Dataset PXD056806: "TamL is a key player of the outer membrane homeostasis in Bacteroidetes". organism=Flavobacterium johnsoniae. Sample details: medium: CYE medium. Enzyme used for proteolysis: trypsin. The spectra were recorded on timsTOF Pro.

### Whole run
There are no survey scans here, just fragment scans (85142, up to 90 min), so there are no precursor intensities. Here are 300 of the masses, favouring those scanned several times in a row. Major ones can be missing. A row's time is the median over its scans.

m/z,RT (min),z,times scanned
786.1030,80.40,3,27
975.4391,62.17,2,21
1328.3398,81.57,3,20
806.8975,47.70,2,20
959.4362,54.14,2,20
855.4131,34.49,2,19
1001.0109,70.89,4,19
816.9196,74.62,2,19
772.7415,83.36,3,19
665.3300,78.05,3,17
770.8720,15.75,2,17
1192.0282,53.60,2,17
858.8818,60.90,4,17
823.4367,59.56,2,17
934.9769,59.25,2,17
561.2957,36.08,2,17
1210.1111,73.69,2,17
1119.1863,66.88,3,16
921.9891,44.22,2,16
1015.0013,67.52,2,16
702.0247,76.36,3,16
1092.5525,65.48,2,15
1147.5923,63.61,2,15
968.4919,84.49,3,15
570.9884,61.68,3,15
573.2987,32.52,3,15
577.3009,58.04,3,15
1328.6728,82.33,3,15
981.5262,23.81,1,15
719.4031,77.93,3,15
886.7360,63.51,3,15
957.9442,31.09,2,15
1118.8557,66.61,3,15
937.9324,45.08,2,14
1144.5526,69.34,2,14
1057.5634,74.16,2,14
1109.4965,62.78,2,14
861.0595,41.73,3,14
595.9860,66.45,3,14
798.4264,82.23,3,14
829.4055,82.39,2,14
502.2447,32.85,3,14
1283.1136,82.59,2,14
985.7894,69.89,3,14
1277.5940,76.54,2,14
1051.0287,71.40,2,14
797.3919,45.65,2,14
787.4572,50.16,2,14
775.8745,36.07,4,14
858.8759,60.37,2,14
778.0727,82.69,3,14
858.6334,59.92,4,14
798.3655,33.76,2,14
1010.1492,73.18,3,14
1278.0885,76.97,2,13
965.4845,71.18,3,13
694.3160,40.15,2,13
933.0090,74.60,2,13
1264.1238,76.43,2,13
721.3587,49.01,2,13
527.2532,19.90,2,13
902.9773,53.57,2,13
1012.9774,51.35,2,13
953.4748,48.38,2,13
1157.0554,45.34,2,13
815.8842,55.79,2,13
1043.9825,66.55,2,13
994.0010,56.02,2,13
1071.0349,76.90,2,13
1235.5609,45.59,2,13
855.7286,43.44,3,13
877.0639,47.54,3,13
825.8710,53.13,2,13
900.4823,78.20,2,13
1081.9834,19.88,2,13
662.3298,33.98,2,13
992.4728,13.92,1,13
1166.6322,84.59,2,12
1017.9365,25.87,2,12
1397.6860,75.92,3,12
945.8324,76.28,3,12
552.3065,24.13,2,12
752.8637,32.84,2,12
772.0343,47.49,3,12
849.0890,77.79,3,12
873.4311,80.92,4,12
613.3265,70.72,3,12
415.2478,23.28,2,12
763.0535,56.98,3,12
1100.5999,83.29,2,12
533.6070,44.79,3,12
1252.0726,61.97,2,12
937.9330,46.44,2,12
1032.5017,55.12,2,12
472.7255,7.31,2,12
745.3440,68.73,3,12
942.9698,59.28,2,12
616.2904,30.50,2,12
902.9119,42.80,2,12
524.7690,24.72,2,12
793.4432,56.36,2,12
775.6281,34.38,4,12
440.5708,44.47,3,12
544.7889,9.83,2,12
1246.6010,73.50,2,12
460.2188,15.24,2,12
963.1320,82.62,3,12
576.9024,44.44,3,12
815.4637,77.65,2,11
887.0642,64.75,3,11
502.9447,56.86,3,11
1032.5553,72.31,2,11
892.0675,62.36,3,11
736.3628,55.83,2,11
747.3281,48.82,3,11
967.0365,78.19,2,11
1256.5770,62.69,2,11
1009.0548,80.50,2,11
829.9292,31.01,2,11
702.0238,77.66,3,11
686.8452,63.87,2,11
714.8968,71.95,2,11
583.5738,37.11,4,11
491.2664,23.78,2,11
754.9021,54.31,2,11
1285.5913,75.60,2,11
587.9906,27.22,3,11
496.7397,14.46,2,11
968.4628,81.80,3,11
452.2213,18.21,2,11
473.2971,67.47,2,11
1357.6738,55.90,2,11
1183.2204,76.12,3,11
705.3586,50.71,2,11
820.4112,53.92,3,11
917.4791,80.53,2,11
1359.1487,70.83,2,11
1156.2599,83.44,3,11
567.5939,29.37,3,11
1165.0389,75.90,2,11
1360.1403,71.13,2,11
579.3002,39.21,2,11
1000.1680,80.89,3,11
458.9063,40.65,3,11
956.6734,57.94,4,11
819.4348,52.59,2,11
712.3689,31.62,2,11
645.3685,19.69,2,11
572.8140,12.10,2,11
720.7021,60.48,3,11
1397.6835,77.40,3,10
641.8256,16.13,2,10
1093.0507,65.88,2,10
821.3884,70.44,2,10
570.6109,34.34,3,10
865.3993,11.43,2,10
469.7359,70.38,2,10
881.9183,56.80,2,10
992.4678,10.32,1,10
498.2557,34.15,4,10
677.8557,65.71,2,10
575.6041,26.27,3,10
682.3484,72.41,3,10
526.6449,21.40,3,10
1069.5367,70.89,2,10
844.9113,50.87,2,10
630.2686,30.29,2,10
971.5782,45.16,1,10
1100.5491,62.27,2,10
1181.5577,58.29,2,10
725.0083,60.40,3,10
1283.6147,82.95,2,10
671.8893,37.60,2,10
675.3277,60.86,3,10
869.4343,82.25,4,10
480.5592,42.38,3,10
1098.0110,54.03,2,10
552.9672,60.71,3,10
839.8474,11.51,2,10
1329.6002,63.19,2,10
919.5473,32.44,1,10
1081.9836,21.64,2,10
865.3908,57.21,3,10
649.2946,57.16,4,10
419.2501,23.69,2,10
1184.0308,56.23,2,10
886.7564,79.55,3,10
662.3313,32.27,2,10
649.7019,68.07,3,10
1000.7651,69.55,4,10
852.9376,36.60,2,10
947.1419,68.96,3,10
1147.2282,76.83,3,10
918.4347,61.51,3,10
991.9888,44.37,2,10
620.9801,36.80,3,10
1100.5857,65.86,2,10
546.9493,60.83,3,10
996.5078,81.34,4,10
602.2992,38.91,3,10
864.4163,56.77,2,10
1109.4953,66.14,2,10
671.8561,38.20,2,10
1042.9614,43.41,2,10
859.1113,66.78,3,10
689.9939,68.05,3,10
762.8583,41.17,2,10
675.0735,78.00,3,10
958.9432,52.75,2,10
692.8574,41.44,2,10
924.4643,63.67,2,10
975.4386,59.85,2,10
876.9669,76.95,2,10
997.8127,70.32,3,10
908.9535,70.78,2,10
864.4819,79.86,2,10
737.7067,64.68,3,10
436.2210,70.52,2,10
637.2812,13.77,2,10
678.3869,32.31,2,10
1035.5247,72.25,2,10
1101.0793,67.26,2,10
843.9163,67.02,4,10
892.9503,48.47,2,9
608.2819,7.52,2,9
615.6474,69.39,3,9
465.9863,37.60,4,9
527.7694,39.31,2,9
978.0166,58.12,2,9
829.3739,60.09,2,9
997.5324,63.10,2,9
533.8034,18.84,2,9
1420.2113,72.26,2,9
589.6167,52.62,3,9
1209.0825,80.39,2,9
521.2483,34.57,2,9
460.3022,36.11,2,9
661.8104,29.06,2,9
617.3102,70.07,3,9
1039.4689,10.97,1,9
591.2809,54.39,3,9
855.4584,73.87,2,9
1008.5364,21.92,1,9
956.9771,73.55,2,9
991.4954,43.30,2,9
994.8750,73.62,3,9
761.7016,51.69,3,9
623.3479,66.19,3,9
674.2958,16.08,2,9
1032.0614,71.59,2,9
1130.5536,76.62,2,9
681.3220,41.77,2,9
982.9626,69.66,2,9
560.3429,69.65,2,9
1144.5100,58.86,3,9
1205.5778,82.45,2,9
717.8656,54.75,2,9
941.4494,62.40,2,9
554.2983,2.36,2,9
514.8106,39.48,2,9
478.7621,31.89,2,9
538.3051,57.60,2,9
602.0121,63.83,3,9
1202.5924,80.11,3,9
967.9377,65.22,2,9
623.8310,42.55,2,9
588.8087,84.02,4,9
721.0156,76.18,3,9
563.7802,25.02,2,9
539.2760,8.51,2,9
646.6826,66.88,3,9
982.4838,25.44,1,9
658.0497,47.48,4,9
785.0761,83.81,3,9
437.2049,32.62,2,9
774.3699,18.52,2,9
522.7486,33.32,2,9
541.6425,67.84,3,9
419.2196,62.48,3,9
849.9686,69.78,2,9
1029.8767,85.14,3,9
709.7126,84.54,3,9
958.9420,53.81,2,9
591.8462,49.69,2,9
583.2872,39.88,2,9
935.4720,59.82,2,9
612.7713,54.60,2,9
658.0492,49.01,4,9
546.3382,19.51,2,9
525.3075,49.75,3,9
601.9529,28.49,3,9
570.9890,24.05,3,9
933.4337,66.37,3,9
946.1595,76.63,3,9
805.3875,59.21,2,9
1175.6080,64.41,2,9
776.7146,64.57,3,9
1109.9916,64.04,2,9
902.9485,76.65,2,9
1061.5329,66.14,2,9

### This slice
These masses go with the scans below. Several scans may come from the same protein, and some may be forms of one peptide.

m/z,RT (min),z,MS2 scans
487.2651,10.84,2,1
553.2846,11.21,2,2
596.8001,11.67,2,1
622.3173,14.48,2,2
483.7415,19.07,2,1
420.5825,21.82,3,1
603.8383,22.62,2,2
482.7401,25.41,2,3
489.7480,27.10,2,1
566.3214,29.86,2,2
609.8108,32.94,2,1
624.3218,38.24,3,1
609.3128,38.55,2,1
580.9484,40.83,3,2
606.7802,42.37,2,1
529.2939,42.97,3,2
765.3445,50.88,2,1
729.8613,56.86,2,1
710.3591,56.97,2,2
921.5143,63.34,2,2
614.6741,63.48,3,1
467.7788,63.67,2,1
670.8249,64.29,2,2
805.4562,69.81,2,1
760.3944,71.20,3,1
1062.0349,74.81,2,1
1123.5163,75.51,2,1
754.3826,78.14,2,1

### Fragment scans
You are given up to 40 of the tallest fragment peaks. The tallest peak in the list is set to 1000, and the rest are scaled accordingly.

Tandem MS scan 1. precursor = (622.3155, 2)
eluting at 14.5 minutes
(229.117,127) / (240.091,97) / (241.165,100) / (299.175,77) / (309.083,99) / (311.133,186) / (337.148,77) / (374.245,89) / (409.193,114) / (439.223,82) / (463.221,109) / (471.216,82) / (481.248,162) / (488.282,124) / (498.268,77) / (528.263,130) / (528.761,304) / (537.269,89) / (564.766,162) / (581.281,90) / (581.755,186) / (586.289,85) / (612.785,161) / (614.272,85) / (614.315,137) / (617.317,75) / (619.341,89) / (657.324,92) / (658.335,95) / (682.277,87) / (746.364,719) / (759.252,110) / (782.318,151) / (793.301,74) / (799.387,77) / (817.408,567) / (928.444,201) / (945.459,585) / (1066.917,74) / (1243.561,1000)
Ions assigned:
- 299.18: b3
- 374.25: y3
- 481.25: b5-NH3
- 488.28: y4
- 498.27: b5
- 528.26: y9-H2O++
- 528.76: y9-NH3++
- 537.27: y9++
- 617.32: y5
- 746.36: y6
- 799.39: y7-H2O
- 817.41: y7
- 928.44: y8-NH3
- 945.46: y8
Sequences that fit:
* GLQQAEENQVK, probability 0.99

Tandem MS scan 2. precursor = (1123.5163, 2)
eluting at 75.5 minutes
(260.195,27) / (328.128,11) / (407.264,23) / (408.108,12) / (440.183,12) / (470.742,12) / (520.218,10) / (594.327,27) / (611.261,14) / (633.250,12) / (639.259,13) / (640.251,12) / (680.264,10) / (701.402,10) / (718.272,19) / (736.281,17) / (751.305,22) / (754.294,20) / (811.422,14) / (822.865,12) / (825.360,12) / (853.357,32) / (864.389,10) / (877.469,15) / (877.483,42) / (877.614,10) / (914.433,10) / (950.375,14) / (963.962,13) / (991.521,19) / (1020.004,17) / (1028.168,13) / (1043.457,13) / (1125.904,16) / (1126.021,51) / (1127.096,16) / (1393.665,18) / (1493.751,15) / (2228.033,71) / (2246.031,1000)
Ions assigned:
- 260.20: y2
- 407.26: y3
- 639.26: b6
- 736.28: b7-H2O
- 754.29: b7
- 825.36: a8
- 853.36: b8
- 877.48: y8
- 950.38: b9-H2O
- 991.52: y9
- 1393.67: y13
- 2246.03: precursor
Sequences that fit:
* TGYETSDVDGVMNGNIDAFLK, probability 0.90

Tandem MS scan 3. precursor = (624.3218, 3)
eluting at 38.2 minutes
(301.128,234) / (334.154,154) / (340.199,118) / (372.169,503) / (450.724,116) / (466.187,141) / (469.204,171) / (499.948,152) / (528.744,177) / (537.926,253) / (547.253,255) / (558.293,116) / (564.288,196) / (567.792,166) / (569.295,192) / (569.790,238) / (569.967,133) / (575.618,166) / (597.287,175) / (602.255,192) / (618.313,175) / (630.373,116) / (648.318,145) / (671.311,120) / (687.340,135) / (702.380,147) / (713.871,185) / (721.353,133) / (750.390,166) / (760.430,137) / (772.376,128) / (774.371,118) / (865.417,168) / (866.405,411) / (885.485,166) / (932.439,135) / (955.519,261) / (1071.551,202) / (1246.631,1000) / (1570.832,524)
Ions assigned:
- 301.13: b2
- 340.20: y6-NH3++
- 372.17: b3
- 528.74: b10-H2O++
- 569.97: y16+++
- 618.31: precursor-H2O+++
- 750.39: y14++
- 955.52: y9
- 1570.83: y15
Sequences that fit:
* YHAPGKFDASTGEIHLK, probability 0.60
* another sequence or form, probability 0.40

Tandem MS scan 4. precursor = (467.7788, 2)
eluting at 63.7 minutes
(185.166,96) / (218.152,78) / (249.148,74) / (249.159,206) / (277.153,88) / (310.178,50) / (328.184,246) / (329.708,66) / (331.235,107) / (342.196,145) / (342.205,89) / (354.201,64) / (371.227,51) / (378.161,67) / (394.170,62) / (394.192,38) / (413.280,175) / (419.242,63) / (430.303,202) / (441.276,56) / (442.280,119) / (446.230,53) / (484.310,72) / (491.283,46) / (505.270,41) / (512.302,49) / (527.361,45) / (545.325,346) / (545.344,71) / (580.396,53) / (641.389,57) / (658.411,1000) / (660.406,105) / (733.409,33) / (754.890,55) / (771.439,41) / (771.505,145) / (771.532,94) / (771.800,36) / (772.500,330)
Ions assigned:
- 218.15: y2
- 249.16: a2
- 277.15: b2
- 329.71: y6++
- 331.24: y3
- 342.21: internal LID
- 413.28: y4-NH3
- 430.30: y4
- 505.27: b4
- 545.33: y5
- 641.39: y6-NH3
- 658.41: y6
- 771.51: y7
Sequences that fit:
* YLIDVIAK, probability 0.90

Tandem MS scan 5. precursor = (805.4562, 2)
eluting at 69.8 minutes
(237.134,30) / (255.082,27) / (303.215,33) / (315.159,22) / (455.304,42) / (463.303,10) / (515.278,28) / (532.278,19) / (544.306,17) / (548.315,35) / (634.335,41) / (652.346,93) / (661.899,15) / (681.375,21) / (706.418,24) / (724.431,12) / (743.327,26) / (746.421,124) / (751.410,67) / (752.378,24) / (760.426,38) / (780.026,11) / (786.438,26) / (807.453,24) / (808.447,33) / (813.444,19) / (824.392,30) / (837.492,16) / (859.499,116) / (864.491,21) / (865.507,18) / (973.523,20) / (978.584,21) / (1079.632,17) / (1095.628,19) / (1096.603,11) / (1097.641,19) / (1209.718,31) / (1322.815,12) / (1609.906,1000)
Ions assigned:
- 463.30: internal IIHV
- 515.28: b5
- 532.28: y6
- 548.32: y11++
- 634.34: b6-H2O
- 652.35: b6
- 746.42: y8
- 751.41: b7
- 859.50: y9
- 864.49: b8
- 1095.63: y11
- 1609.91: precursor
Sequences that fit:
* NSSIIHVILTGGVGSR, probability 0.90

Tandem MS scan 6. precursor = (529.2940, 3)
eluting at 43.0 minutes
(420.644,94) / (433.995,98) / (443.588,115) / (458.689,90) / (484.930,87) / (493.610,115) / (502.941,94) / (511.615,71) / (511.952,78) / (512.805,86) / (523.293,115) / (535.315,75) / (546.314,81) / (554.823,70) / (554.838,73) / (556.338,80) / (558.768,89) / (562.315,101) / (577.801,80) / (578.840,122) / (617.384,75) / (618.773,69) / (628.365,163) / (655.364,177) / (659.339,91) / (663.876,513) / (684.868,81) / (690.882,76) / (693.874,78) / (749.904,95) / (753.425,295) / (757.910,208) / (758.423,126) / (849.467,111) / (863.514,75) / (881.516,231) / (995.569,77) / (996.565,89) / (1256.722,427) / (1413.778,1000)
Ions assigned:
- 523.29: precursor-H2O+++
- 546.31: y9-NH3++
- 554.82: y9++
- 628.37: y10++
- 655.36: y11-NH3++
- 663.88: y11++
- 753.43: y6
- 757.91: y13++
- 863.51: y7-H2O
- 881.52: y7
- 995.57: y8
- 996.57: y8 isotope
- 1413.78: y12
Sequences that fit:
* ATSAFINKIDHIQK, probability 0.99

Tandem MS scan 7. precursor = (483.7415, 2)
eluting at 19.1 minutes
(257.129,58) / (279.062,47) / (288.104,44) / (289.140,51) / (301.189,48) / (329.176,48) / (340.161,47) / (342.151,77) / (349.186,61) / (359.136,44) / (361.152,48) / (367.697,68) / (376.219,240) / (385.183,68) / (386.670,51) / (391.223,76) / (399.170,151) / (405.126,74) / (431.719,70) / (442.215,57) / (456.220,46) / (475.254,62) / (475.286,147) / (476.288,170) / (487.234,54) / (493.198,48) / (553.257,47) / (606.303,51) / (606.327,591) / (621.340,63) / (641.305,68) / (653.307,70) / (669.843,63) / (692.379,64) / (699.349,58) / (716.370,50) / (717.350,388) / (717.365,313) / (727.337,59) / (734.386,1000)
Ions assigned:
- 301.19: y3-H2O
- 361.15: b3
- 367.70: y7++
- 376.22: y4
- 475.29: y5
- 606.33: y6
- 716.37: y7-H2O
- 717.37: y7-NH3
- 734.39: y7
Sequences that fit:
* TMQMVGATK, probability 0.99

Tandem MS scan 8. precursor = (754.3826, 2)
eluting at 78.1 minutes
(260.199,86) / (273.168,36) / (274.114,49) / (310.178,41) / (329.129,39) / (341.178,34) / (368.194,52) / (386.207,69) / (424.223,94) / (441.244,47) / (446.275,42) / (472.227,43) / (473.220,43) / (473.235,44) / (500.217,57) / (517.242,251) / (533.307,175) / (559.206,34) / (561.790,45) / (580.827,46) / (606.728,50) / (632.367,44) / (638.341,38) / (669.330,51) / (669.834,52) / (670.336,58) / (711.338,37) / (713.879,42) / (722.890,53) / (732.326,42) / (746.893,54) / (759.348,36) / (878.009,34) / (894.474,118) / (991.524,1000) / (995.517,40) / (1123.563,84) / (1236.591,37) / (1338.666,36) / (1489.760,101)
Ions assigned:
- 260.20: y2
- 368.19: b4-H2O
- 386.21: b4
- 446.28: y3
- 500.22: b5-NH3
- 517.24: b5
- 533.31: y4
- 561.79: y9++
- 632.37: y5
- 669.33: y11++
- 669.83: y11++ isotope
- 670.34: y11++ 2nd isotope
- 894.47: y7
- 991.52: y8
- 1236.59: y10
Sequences that fit:
* AVTNMPDFVSWIK, probability 0.99

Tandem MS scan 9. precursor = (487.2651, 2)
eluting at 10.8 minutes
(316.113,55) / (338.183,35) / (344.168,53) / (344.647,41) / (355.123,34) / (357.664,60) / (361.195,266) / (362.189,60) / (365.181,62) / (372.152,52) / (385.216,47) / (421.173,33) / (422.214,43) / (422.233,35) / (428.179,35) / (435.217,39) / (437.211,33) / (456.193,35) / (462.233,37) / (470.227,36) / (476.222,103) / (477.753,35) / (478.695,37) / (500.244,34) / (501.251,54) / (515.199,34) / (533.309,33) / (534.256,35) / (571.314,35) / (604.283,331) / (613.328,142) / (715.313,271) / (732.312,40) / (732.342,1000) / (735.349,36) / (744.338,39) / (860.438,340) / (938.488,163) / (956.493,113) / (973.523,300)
Ions assigned:
- 344.17: y2-NH3
- 357.66: y5-H2O++
- 361.20: y2
- 372.15: internal QQD
- 385.22: internal KQQ
- 422.21: y6-NH3++
- 476.22: y3
- 500.24: internal KQQD
- 604.28: y4
- 613.33: b5
- 715.31: y5-NH3
- 732.34: y5
- 860.44: y6
- 973.52: precursor
Sequences that fit:
* LKQQDWR, probability 0.99

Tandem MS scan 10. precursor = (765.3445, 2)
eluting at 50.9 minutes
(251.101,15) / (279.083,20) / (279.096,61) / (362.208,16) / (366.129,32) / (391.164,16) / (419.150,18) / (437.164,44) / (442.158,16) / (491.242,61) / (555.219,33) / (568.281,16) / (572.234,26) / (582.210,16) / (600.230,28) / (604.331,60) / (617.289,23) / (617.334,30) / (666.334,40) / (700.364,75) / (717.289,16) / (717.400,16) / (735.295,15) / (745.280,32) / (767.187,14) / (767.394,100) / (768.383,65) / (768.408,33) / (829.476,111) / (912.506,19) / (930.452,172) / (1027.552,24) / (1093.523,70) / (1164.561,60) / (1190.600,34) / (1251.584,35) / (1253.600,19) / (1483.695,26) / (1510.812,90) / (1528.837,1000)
Ions assigned:
- 251.10: a2
- 279.10: b2
- 362.21: y3
- 366.13: b3
- 419.15: b4-H2O
- 437.16: b4
- 491.24: y4
- 572.23: a5
- 582.21: b5-H2O
- 600.23: b5
- 604.33: y5
- 617.29: y10-H2O++
- 745.28: b6-H2O
- 767.39: y6
- 930.45: y7
- 1093.52: y8
- 1164.56: y9
- 1251.58: y10
Sequences that fit:
* YDSAYYYLEQSK, probability 0.99

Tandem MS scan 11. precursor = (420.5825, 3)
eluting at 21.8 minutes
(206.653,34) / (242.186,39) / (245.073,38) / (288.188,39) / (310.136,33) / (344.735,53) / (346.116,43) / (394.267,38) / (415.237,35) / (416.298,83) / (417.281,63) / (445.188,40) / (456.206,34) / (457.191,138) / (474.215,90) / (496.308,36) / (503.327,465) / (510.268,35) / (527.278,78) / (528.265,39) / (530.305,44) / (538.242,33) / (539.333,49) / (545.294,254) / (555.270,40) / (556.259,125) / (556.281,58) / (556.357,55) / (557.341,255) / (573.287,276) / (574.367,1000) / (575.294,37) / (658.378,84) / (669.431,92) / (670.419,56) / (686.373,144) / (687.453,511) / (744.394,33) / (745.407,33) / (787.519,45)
Ions assigned:
- 242.19: internal LK
- 416.30: y3
- 456.21: b4-H2O
- 457.19: b4-NH3
- 474.22: b4
- 503.33: y4
- 545.29: a5
- 555.27: b5-H2O
- 556.26: b5-NH3
- 556.36: y5-H2O
- 557.34: y5-NH3
- 573.29: b5
- 574.37: y5
- 658.38: a6
- 669.43: y6-H2O
- 670.42: y6-NH3
- 686.37: b6
- 687.45: y6
Sequences that fit:
* KTDEVIASLKR, probability 0.99

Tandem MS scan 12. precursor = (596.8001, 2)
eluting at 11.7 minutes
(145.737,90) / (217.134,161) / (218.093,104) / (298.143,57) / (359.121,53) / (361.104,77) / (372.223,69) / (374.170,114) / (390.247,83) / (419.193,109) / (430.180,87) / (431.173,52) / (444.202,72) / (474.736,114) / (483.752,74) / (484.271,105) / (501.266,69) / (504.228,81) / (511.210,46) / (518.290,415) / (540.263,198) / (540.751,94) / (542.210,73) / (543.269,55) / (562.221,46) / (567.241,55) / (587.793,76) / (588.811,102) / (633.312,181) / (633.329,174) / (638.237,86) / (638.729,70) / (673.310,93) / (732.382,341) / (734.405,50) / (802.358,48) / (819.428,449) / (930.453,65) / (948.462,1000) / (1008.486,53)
Ions assigned:
- 217.13: a2
- 359.12: internal DEN
- 372.22: y3-NH3
- 374.17: b3
- 431.17: internal ESVD
- 474.74: y8++
- 501.27: y4-NH3
- 518.29: y4
- 540.26: y9++
- 587.79: precursor-H2O++
- 633.31: y5
- 732.38: y6
- 819.43: y7
- 930.45: y8-H2O
- 948.46: y8
Sequences that fit:
* LMESVDENKK, probability 0.99

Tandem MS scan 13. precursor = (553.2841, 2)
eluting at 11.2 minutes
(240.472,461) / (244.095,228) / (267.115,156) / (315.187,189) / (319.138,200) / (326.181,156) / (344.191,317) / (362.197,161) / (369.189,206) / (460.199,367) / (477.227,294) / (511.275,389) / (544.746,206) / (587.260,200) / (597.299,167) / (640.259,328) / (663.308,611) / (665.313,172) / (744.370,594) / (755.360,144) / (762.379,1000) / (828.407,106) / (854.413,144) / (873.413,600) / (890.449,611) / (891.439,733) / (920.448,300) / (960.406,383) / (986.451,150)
Ions assigned:
- 326.18: b3-H2O
- 344.19: b3
- 362.20: y3
- 460.20: y4-NH3
- 477.23: y4
- 663.31: y5
- 744.37: b6
- 762.38: y6
- 854.41: b7-H2O
- 873.41: y7-NH3
- 890.45: y7
Sequences that fit:
* SKQVWDQSK, probability 0.99

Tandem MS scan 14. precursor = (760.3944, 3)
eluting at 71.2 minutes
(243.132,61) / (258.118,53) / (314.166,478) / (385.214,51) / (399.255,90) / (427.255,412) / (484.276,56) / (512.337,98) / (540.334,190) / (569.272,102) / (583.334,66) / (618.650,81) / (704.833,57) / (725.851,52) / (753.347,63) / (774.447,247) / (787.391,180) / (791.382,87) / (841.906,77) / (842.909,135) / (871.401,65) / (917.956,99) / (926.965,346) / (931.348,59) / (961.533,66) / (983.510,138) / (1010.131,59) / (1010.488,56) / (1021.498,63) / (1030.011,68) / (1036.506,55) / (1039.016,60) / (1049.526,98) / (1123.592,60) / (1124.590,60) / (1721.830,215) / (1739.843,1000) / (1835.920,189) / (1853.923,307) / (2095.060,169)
Ions assigned:
- 243.13: internal LE
- 314.17: b3
- 427.26: b4
- 540.33: b5
- 725.85: y12-NH3++
- 774.45: y7
- 791.38: y13++
- 841.91: y14++
- 917.96: y16-H2O++
- 926.97: y16++
- 983.51: y17++
- 1039.02: y18-H2O++
- 1123.59: y9
- 1124.59: y9 isotope
- 1721.83: y15-H2O
- 1739.84: y15
- 1835.92: y16-NH3
- 2095.06: y18
Sequences that fit:
* ALELIGTNTNEYWAAESLKR, probability 0.90

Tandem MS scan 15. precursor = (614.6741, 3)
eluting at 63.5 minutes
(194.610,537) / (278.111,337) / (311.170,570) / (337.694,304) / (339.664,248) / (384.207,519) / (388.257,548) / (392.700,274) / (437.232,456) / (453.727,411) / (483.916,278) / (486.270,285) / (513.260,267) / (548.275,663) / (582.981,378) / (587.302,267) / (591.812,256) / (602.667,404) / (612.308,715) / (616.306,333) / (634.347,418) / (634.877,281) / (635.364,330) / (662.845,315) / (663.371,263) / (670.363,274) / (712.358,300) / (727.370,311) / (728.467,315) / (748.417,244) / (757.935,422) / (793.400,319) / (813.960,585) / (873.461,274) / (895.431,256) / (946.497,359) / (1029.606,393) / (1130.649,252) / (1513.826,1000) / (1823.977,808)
Ions assigned:
- 311.17: b3-H2O
- 388.26: y3
- 513.26: b9-H2O++
- 634.35: y11++
- 728.47: y6
- 748.42: y13-H2O++
- 813.96: y14++
- 1029.61: y9
- 1130.65: y10
- 1513.83: y13
Sequences that fit:
* NTIFVHTETANLILQK, probability 0.90

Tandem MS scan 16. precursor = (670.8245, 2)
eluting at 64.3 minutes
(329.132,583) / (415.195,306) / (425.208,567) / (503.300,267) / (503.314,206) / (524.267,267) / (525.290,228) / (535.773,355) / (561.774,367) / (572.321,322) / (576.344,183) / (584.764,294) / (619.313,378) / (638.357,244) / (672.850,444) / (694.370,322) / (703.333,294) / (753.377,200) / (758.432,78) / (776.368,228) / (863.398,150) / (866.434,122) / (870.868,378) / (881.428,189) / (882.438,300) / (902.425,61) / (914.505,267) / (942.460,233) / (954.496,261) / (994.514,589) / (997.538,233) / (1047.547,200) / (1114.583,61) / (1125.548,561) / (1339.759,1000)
Ions assigned:
- 329.13: b3-H2O
- 425.21: y3
- 524.27: y4
- 863.40: y7-H2O
- 881.43: y7
- 994.51: y8
- 1125.55: y9
Sequences that fit:
* NTMIEDIVYDK, probability 0.99

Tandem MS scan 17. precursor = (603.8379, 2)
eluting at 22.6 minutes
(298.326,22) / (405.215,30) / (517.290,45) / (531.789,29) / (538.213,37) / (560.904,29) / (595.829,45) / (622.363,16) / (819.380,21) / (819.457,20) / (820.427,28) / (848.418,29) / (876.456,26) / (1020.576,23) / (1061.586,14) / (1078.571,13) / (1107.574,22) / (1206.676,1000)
Ions assigned: none
Sequences that fit: no confident match

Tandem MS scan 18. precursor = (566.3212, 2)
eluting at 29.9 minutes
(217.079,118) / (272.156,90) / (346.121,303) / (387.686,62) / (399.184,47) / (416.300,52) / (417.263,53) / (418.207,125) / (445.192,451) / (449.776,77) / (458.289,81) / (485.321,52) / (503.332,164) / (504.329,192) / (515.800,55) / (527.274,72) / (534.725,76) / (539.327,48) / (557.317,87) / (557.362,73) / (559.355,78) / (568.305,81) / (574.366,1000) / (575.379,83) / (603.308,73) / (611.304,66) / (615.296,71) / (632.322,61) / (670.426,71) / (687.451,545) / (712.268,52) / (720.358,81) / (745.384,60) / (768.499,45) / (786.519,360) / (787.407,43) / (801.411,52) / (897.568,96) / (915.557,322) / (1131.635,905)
Relative to scan 11, the neutral mass is about 128.10 Da lighter. The peaks in common include scan 11's y3, y4, y5 and y6. Shifted by that mass: scan 11's b4 to 346.12 (b3 here), b5 to 445.19 (b4 here).
Ions assigned:
- 217.08: b2
- 346.12: b3
- 416.30: y3
- 445.19: b4
- 449.78: y8-NH3++
- 458.29: y8++
- 485.32: y4-H2O
- 503.33: y4
- 515.80: y9++
- 557.32: precursor-H2O++
- 574.37: y5
- 611.30: b6-H2O
- 670.43: y6-NH3
- 687.45: y6
- 768.50: y7-H2O
- 786.52: y7
- 897.57: y8-H2O
- 915.56: y8
- 1131.64: precursor
Sequences that fit:
* TDEVIASLKR, probability 0.99

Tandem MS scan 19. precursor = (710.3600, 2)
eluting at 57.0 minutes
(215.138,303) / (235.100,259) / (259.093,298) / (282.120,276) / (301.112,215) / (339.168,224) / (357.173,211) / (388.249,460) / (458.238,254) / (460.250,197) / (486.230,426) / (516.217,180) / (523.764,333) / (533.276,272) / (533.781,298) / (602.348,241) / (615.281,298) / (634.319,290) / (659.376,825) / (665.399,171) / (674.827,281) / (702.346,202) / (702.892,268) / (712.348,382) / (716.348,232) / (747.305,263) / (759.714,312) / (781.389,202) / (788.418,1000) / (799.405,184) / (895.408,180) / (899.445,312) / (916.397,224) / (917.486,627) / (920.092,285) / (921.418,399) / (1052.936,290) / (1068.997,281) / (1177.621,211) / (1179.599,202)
Ions assigned:
- 215.14: a2
- 339.17: b3-H2O
- 357.17: b3
- 388.25: y4
- 486.23: b4-H2O
- 523.76: y10-NH3++
- 602.35: y6
- 615.28: b5-NH3
- 659.38: y7
- 788.42: y8
- 899.45: y9-NH3
Sequences that fit:
* ELNFQEGDVAGIK, probability 0.90

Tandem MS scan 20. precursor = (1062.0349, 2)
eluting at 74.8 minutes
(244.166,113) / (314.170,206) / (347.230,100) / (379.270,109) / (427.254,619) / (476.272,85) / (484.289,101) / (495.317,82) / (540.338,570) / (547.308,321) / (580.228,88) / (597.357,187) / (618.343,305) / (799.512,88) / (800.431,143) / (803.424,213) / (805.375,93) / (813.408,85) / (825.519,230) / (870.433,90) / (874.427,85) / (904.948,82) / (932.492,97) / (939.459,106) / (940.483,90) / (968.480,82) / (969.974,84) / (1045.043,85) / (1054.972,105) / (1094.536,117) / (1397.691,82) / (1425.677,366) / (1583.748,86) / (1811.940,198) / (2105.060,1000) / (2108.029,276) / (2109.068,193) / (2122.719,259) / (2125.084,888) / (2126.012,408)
Compared with scan 14, the neutral mass is about 156.11 Da lighter. Recurring here: that scan's b3, b4 and b5. Moved by the same mass: scan 14's y7 to 618.34 (y6 here), y15 to 1583.75 (y14 here).
Ions assigned:
- 314.17: b3
- 347.23: y3
- 427.25: b4
- 476.27: y4
- 540.34: b5
- 547.31: y5
- 597.36: b6
- 618.34: y6
- 969.97: y17++
- 1425.68: y12
- 1583.75: y14
Sequences that fit:
* ALELIGTNTNEYWAAESLK, probability 0.99

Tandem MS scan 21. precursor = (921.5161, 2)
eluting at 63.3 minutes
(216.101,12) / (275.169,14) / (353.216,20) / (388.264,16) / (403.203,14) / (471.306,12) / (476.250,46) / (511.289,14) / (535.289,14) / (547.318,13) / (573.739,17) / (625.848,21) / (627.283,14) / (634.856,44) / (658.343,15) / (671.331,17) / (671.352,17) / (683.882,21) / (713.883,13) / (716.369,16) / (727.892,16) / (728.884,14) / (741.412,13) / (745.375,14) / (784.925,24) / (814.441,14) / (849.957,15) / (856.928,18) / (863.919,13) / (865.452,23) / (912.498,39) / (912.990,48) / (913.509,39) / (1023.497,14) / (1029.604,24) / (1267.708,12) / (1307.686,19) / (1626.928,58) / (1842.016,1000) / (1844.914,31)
Ions assigned:
- 216.10: b2
- 275.17: y2
- 388.26: y3
- 476.25: b4
- 625.85: y11-NH3++
- 671.35: b12++
- 683.88: y12++
- 727.89: b13++
- 912.50: precursor-H2O++
- 912.99: precursor-NH3++
- 1029.60: y9
- 1267.71: y11
- 1626.93: y14
- 1842.02: precursor
Sequences that fit:
* NTIFVHTETANLILQK, probability 0.90

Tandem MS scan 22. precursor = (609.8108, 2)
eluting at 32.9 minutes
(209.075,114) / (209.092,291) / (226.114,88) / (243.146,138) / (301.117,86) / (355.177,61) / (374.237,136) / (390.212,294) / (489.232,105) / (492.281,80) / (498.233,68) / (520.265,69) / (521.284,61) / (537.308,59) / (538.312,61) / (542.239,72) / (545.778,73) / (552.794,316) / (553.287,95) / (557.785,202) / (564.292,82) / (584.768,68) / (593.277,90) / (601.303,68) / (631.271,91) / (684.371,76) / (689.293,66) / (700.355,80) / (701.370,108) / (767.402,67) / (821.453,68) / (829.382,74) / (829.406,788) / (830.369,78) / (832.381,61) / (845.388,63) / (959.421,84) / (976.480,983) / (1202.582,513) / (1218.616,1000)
Ions assigned:
- 226.11: b2-NH3
- 243.15: b2
- 374.24: y3
- 390.21: b3
- 537.31: y4
- 552.79: y8++
- 601.30: precursor-NH3++
- 700.36: y5
- 829.41: y6
- 845.39: b6
- 959.42: b7
- 976.48: y7
- 1218.62: precursor
Sequences that fit:
* NKFEYYNIK, probability 0.99

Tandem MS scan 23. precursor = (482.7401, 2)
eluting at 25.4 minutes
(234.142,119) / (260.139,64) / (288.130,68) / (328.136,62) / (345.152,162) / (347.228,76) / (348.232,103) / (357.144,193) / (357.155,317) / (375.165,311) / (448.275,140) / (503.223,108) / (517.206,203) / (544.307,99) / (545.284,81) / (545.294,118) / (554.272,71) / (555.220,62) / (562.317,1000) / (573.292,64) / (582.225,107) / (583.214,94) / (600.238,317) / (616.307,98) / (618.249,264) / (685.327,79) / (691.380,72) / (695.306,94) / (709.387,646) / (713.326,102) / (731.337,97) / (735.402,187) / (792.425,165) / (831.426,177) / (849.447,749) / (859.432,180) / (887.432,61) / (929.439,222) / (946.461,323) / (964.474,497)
Ions assigned: none
Sequences that fit: none found

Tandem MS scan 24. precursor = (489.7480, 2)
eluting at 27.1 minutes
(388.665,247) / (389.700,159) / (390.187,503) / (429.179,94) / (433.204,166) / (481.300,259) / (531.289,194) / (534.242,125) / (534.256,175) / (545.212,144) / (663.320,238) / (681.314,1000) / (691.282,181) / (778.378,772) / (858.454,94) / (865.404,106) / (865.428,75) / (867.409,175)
Ions assigned:
- 433.20: y8++
- 534.26: y5
- 663.32: y6-H2O
- 681.31: y6
- 778.38: y7
- 865.40: y8
Sequences that fit:
* ISPFDSNAK, probability 0.99

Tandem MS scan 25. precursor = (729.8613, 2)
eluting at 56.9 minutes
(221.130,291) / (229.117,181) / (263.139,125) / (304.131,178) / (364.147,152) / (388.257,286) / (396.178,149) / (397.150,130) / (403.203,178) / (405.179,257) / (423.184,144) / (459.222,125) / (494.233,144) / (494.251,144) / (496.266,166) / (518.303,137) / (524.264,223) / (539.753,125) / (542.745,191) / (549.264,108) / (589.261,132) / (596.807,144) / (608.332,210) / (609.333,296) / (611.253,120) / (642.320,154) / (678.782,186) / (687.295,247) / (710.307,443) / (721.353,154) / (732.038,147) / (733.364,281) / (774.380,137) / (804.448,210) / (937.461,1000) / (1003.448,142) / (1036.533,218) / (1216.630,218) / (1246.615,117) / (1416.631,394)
Ions assigned:
- 221.13: a2
- 364.15: internal FSE
- 388.26: y3
- 405.18: b4-H2O
- 423.18: b4
- 596.81: y11-H2O++
- 721.35: precursor-NH3++
- 733.36: y6
- 937.46: y8
- 1036.53: y9
Sequences that fit:
* TFSSVGFSEELQK, probability 0.90

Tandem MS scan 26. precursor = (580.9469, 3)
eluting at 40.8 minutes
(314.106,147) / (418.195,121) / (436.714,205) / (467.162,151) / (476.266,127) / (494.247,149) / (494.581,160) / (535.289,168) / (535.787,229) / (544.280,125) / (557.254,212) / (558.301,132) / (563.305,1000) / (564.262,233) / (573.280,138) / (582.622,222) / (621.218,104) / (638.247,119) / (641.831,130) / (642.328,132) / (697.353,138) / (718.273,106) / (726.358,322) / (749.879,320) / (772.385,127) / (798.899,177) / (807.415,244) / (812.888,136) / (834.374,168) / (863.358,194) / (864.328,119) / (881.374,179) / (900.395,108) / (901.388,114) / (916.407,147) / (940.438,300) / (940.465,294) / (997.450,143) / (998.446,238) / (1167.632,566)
Ions assigned:
- 476.27: y4
- 563.31: y5
- 641.83: y11++
- 642.33: y11++ isotope
- 697.35: y12-NH3++
- 726.36: y6
- 807.42: y7-H2O
- 916.41: b8
- 940.47: y8
- 997.45: b9-H2O
- 998.45: b9-NH3
- 1167.63: y10
Sequences that fit:
* ENSQDVKDVYSSLEK, probability 0.99

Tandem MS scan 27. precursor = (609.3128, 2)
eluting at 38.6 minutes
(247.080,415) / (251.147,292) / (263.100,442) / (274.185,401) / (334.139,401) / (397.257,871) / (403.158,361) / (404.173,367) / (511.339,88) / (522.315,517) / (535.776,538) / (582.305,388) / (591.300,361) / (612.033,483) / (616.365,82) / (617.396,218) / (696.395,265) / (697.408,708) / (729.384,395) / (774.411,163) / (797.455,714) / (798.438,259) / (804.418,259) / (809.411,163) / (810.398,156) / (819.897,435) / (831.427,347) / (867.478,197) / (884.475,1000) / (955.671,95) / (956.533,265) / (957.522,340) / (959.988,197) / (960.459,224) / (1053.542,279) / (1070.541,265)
Ions assigned:
- 263.10: b2
- 334.14: b3
- 397.26: y3
- 403.16: b4-H2O
- 535.78: y10++
- 696.40: y6
- 797.46: y7
- 884.48: y8
- 1070.54: y10
Sequences that fit:
* FDASTGEIHLK, probability 0.99

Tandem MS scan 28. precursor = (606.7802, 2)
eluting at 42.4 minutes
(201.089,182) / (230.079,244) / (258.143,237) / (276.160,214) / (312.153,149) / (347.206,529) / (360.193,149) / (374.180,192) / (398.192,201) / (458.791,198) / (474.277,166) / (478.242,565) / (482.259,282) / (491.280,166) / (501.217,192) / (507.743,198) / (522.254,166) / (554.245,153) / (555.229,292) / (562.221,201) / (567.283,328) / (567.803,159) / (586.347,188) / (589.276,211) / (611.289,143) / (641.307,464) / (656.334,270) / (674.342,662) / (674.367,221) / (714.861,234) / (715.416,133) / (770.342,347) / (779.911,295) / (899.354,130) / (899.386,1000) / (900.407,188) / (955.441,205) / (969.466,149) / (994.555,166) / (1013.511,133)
Ions assigned:
- 201.09: b2
- 312.15: y5-H2O++
- 347.21: y3
- 478.24: y4
- 554.25: b5-H2O
- 641.31: y5
- 770.34: y6
- 899.39: y7
Sequences that fit:
* EAIEEYMATR, probability 0.99

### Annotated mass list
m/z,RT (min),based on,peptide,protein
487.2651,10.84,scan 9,LKQQDWR,DUF6377 domain-containing protein (A0A1M5QNF4)
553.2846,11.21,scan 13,SKQVWDQSK,Mannose-1-phosphate guanylyltransferase (GDP) (A5FN33)
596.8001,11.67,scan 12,LMESVDENKK,"Transcriptional regulator, XRE family (A5FDI5)"
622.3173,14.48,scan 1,GLQQAEENQVK,dxs
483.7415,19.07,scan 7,TMQMVGATK,ftsX
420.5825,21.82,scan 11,KTDEVIASLKR,DUF6377 domain-containing protein (A0A1M5QNF4)
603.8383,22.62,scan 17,unknown,-
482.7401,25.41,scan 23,unknown,-
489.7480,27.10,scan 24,ISPFDSNAK,prfB
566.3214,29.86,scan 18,TDEVIASLKR,DUF6377 domain-containing protein (A0A1M5QNF4)
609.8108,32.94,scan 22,NKFEYYNIK,DUF6377 domain-containing protein (A0A1M5QNF4)
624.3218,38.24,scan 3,YHAPGKFDASTGEIHLK (uncertain),"dxs, if the peptide is right"
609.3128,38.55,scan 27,FDASTGEIHLK,dxs
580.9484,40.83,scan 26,ENSQDVKDVYSSLEK,Mannose-1-phosphate guanylyltransferase (GDP) (A5FN33)
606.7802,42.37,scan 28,EAIEEYMATR,Filamentation induced by cAMP protein Fic (A5FBB3)
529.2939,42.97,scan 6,ATSAFINKIDHIQK,DUF6377 domain-containing protein (A0A1M5QNF4)
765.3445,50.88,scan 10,YDSAYYYLEQSK,DUF6377 domain-containing protein (A0A1M5QNF4)
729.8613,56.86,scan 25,TFSSVGFSEELQK,rlmH
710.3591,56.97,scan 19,ELNFQEGDVAGIK,prfB
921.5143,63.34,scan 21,NTIFVHTETANLILQK,Mannose-1-phosphate guanylyltransferase (GDP) (A5FN33)
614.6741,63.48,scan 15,NTIFVHTETANLILQK,Mannose-1-phosphate guanylyltransferase (GDP) (A5FN33)
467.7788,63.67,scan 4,YLIDVIAK,rsmG
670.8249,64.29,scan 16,NTMIEDIVYDK,ftsX
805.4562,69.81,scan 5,NSSIIHVILTGGVGSR,Mannose-1-phosphate guanylyltransferase (GDP) (A5FN33)
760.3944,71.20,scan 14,ALELIGTNTNEYWAAESLKR,DUF6377 domain-containing protein (A0A1M5QNF4)
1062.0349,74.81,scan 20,ALELIGTNTNEYWAAESLK,DUF6377 domain-containing protein (A0A1M5QNF4)
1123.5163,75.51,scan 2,TGYETSDVDGVMNGNIDAFLK,prfB
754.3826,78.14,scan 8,AVTNMPDFVSWIK,rsmG

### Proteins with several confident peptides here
- Scans 1 and 27: 2 peptides of 1-deoxy-D-xylulose-5-phosphate synthase (dxs, A5FJQ7). These scans cover residues 251-261 and 268-278 of its 595 residues. Scan 3 may belong here too.
- Scans 2, 19 and 24: 3 peptides of Peptide chain release factor 2 (prfB, A0A1J7BT02). These scans cover residues 97-109, 136-144 and 271-291 of its 303 residues.
- Scans 4 and 8: 2 peptides of Ribosomal RNA small subunit methyltransferase G (rsmG, A5FJ42). These scans cover residues 91-98 and 136-148 of its 209 residues.
- Scans 5, 13, 15, 21 and 26: 4 peptides of Mannose-1-phosphate guanylyltransferase (GDP) (Fjoh_0355, A5FN33). These scans cover residues 4-19, 212-220 and 298-328 of its 335 residues.
- Scans 6, 9, 10, 11, 14, 18, 20 and 22: 8 peptides of DUF6377 domain-containing protein (SAMN05444388_10787, A0A1M5QNF4). These scans cover residues 81-92, 140-148, 179-205, 394-407 and 417-427 of its 532 residues.
- Scans 7 and 16: 2 peptides of Cell division protein FtsX (ftsX, A5FMG4). These scans cover residues 140-150 and 199-207 of its 291 residues.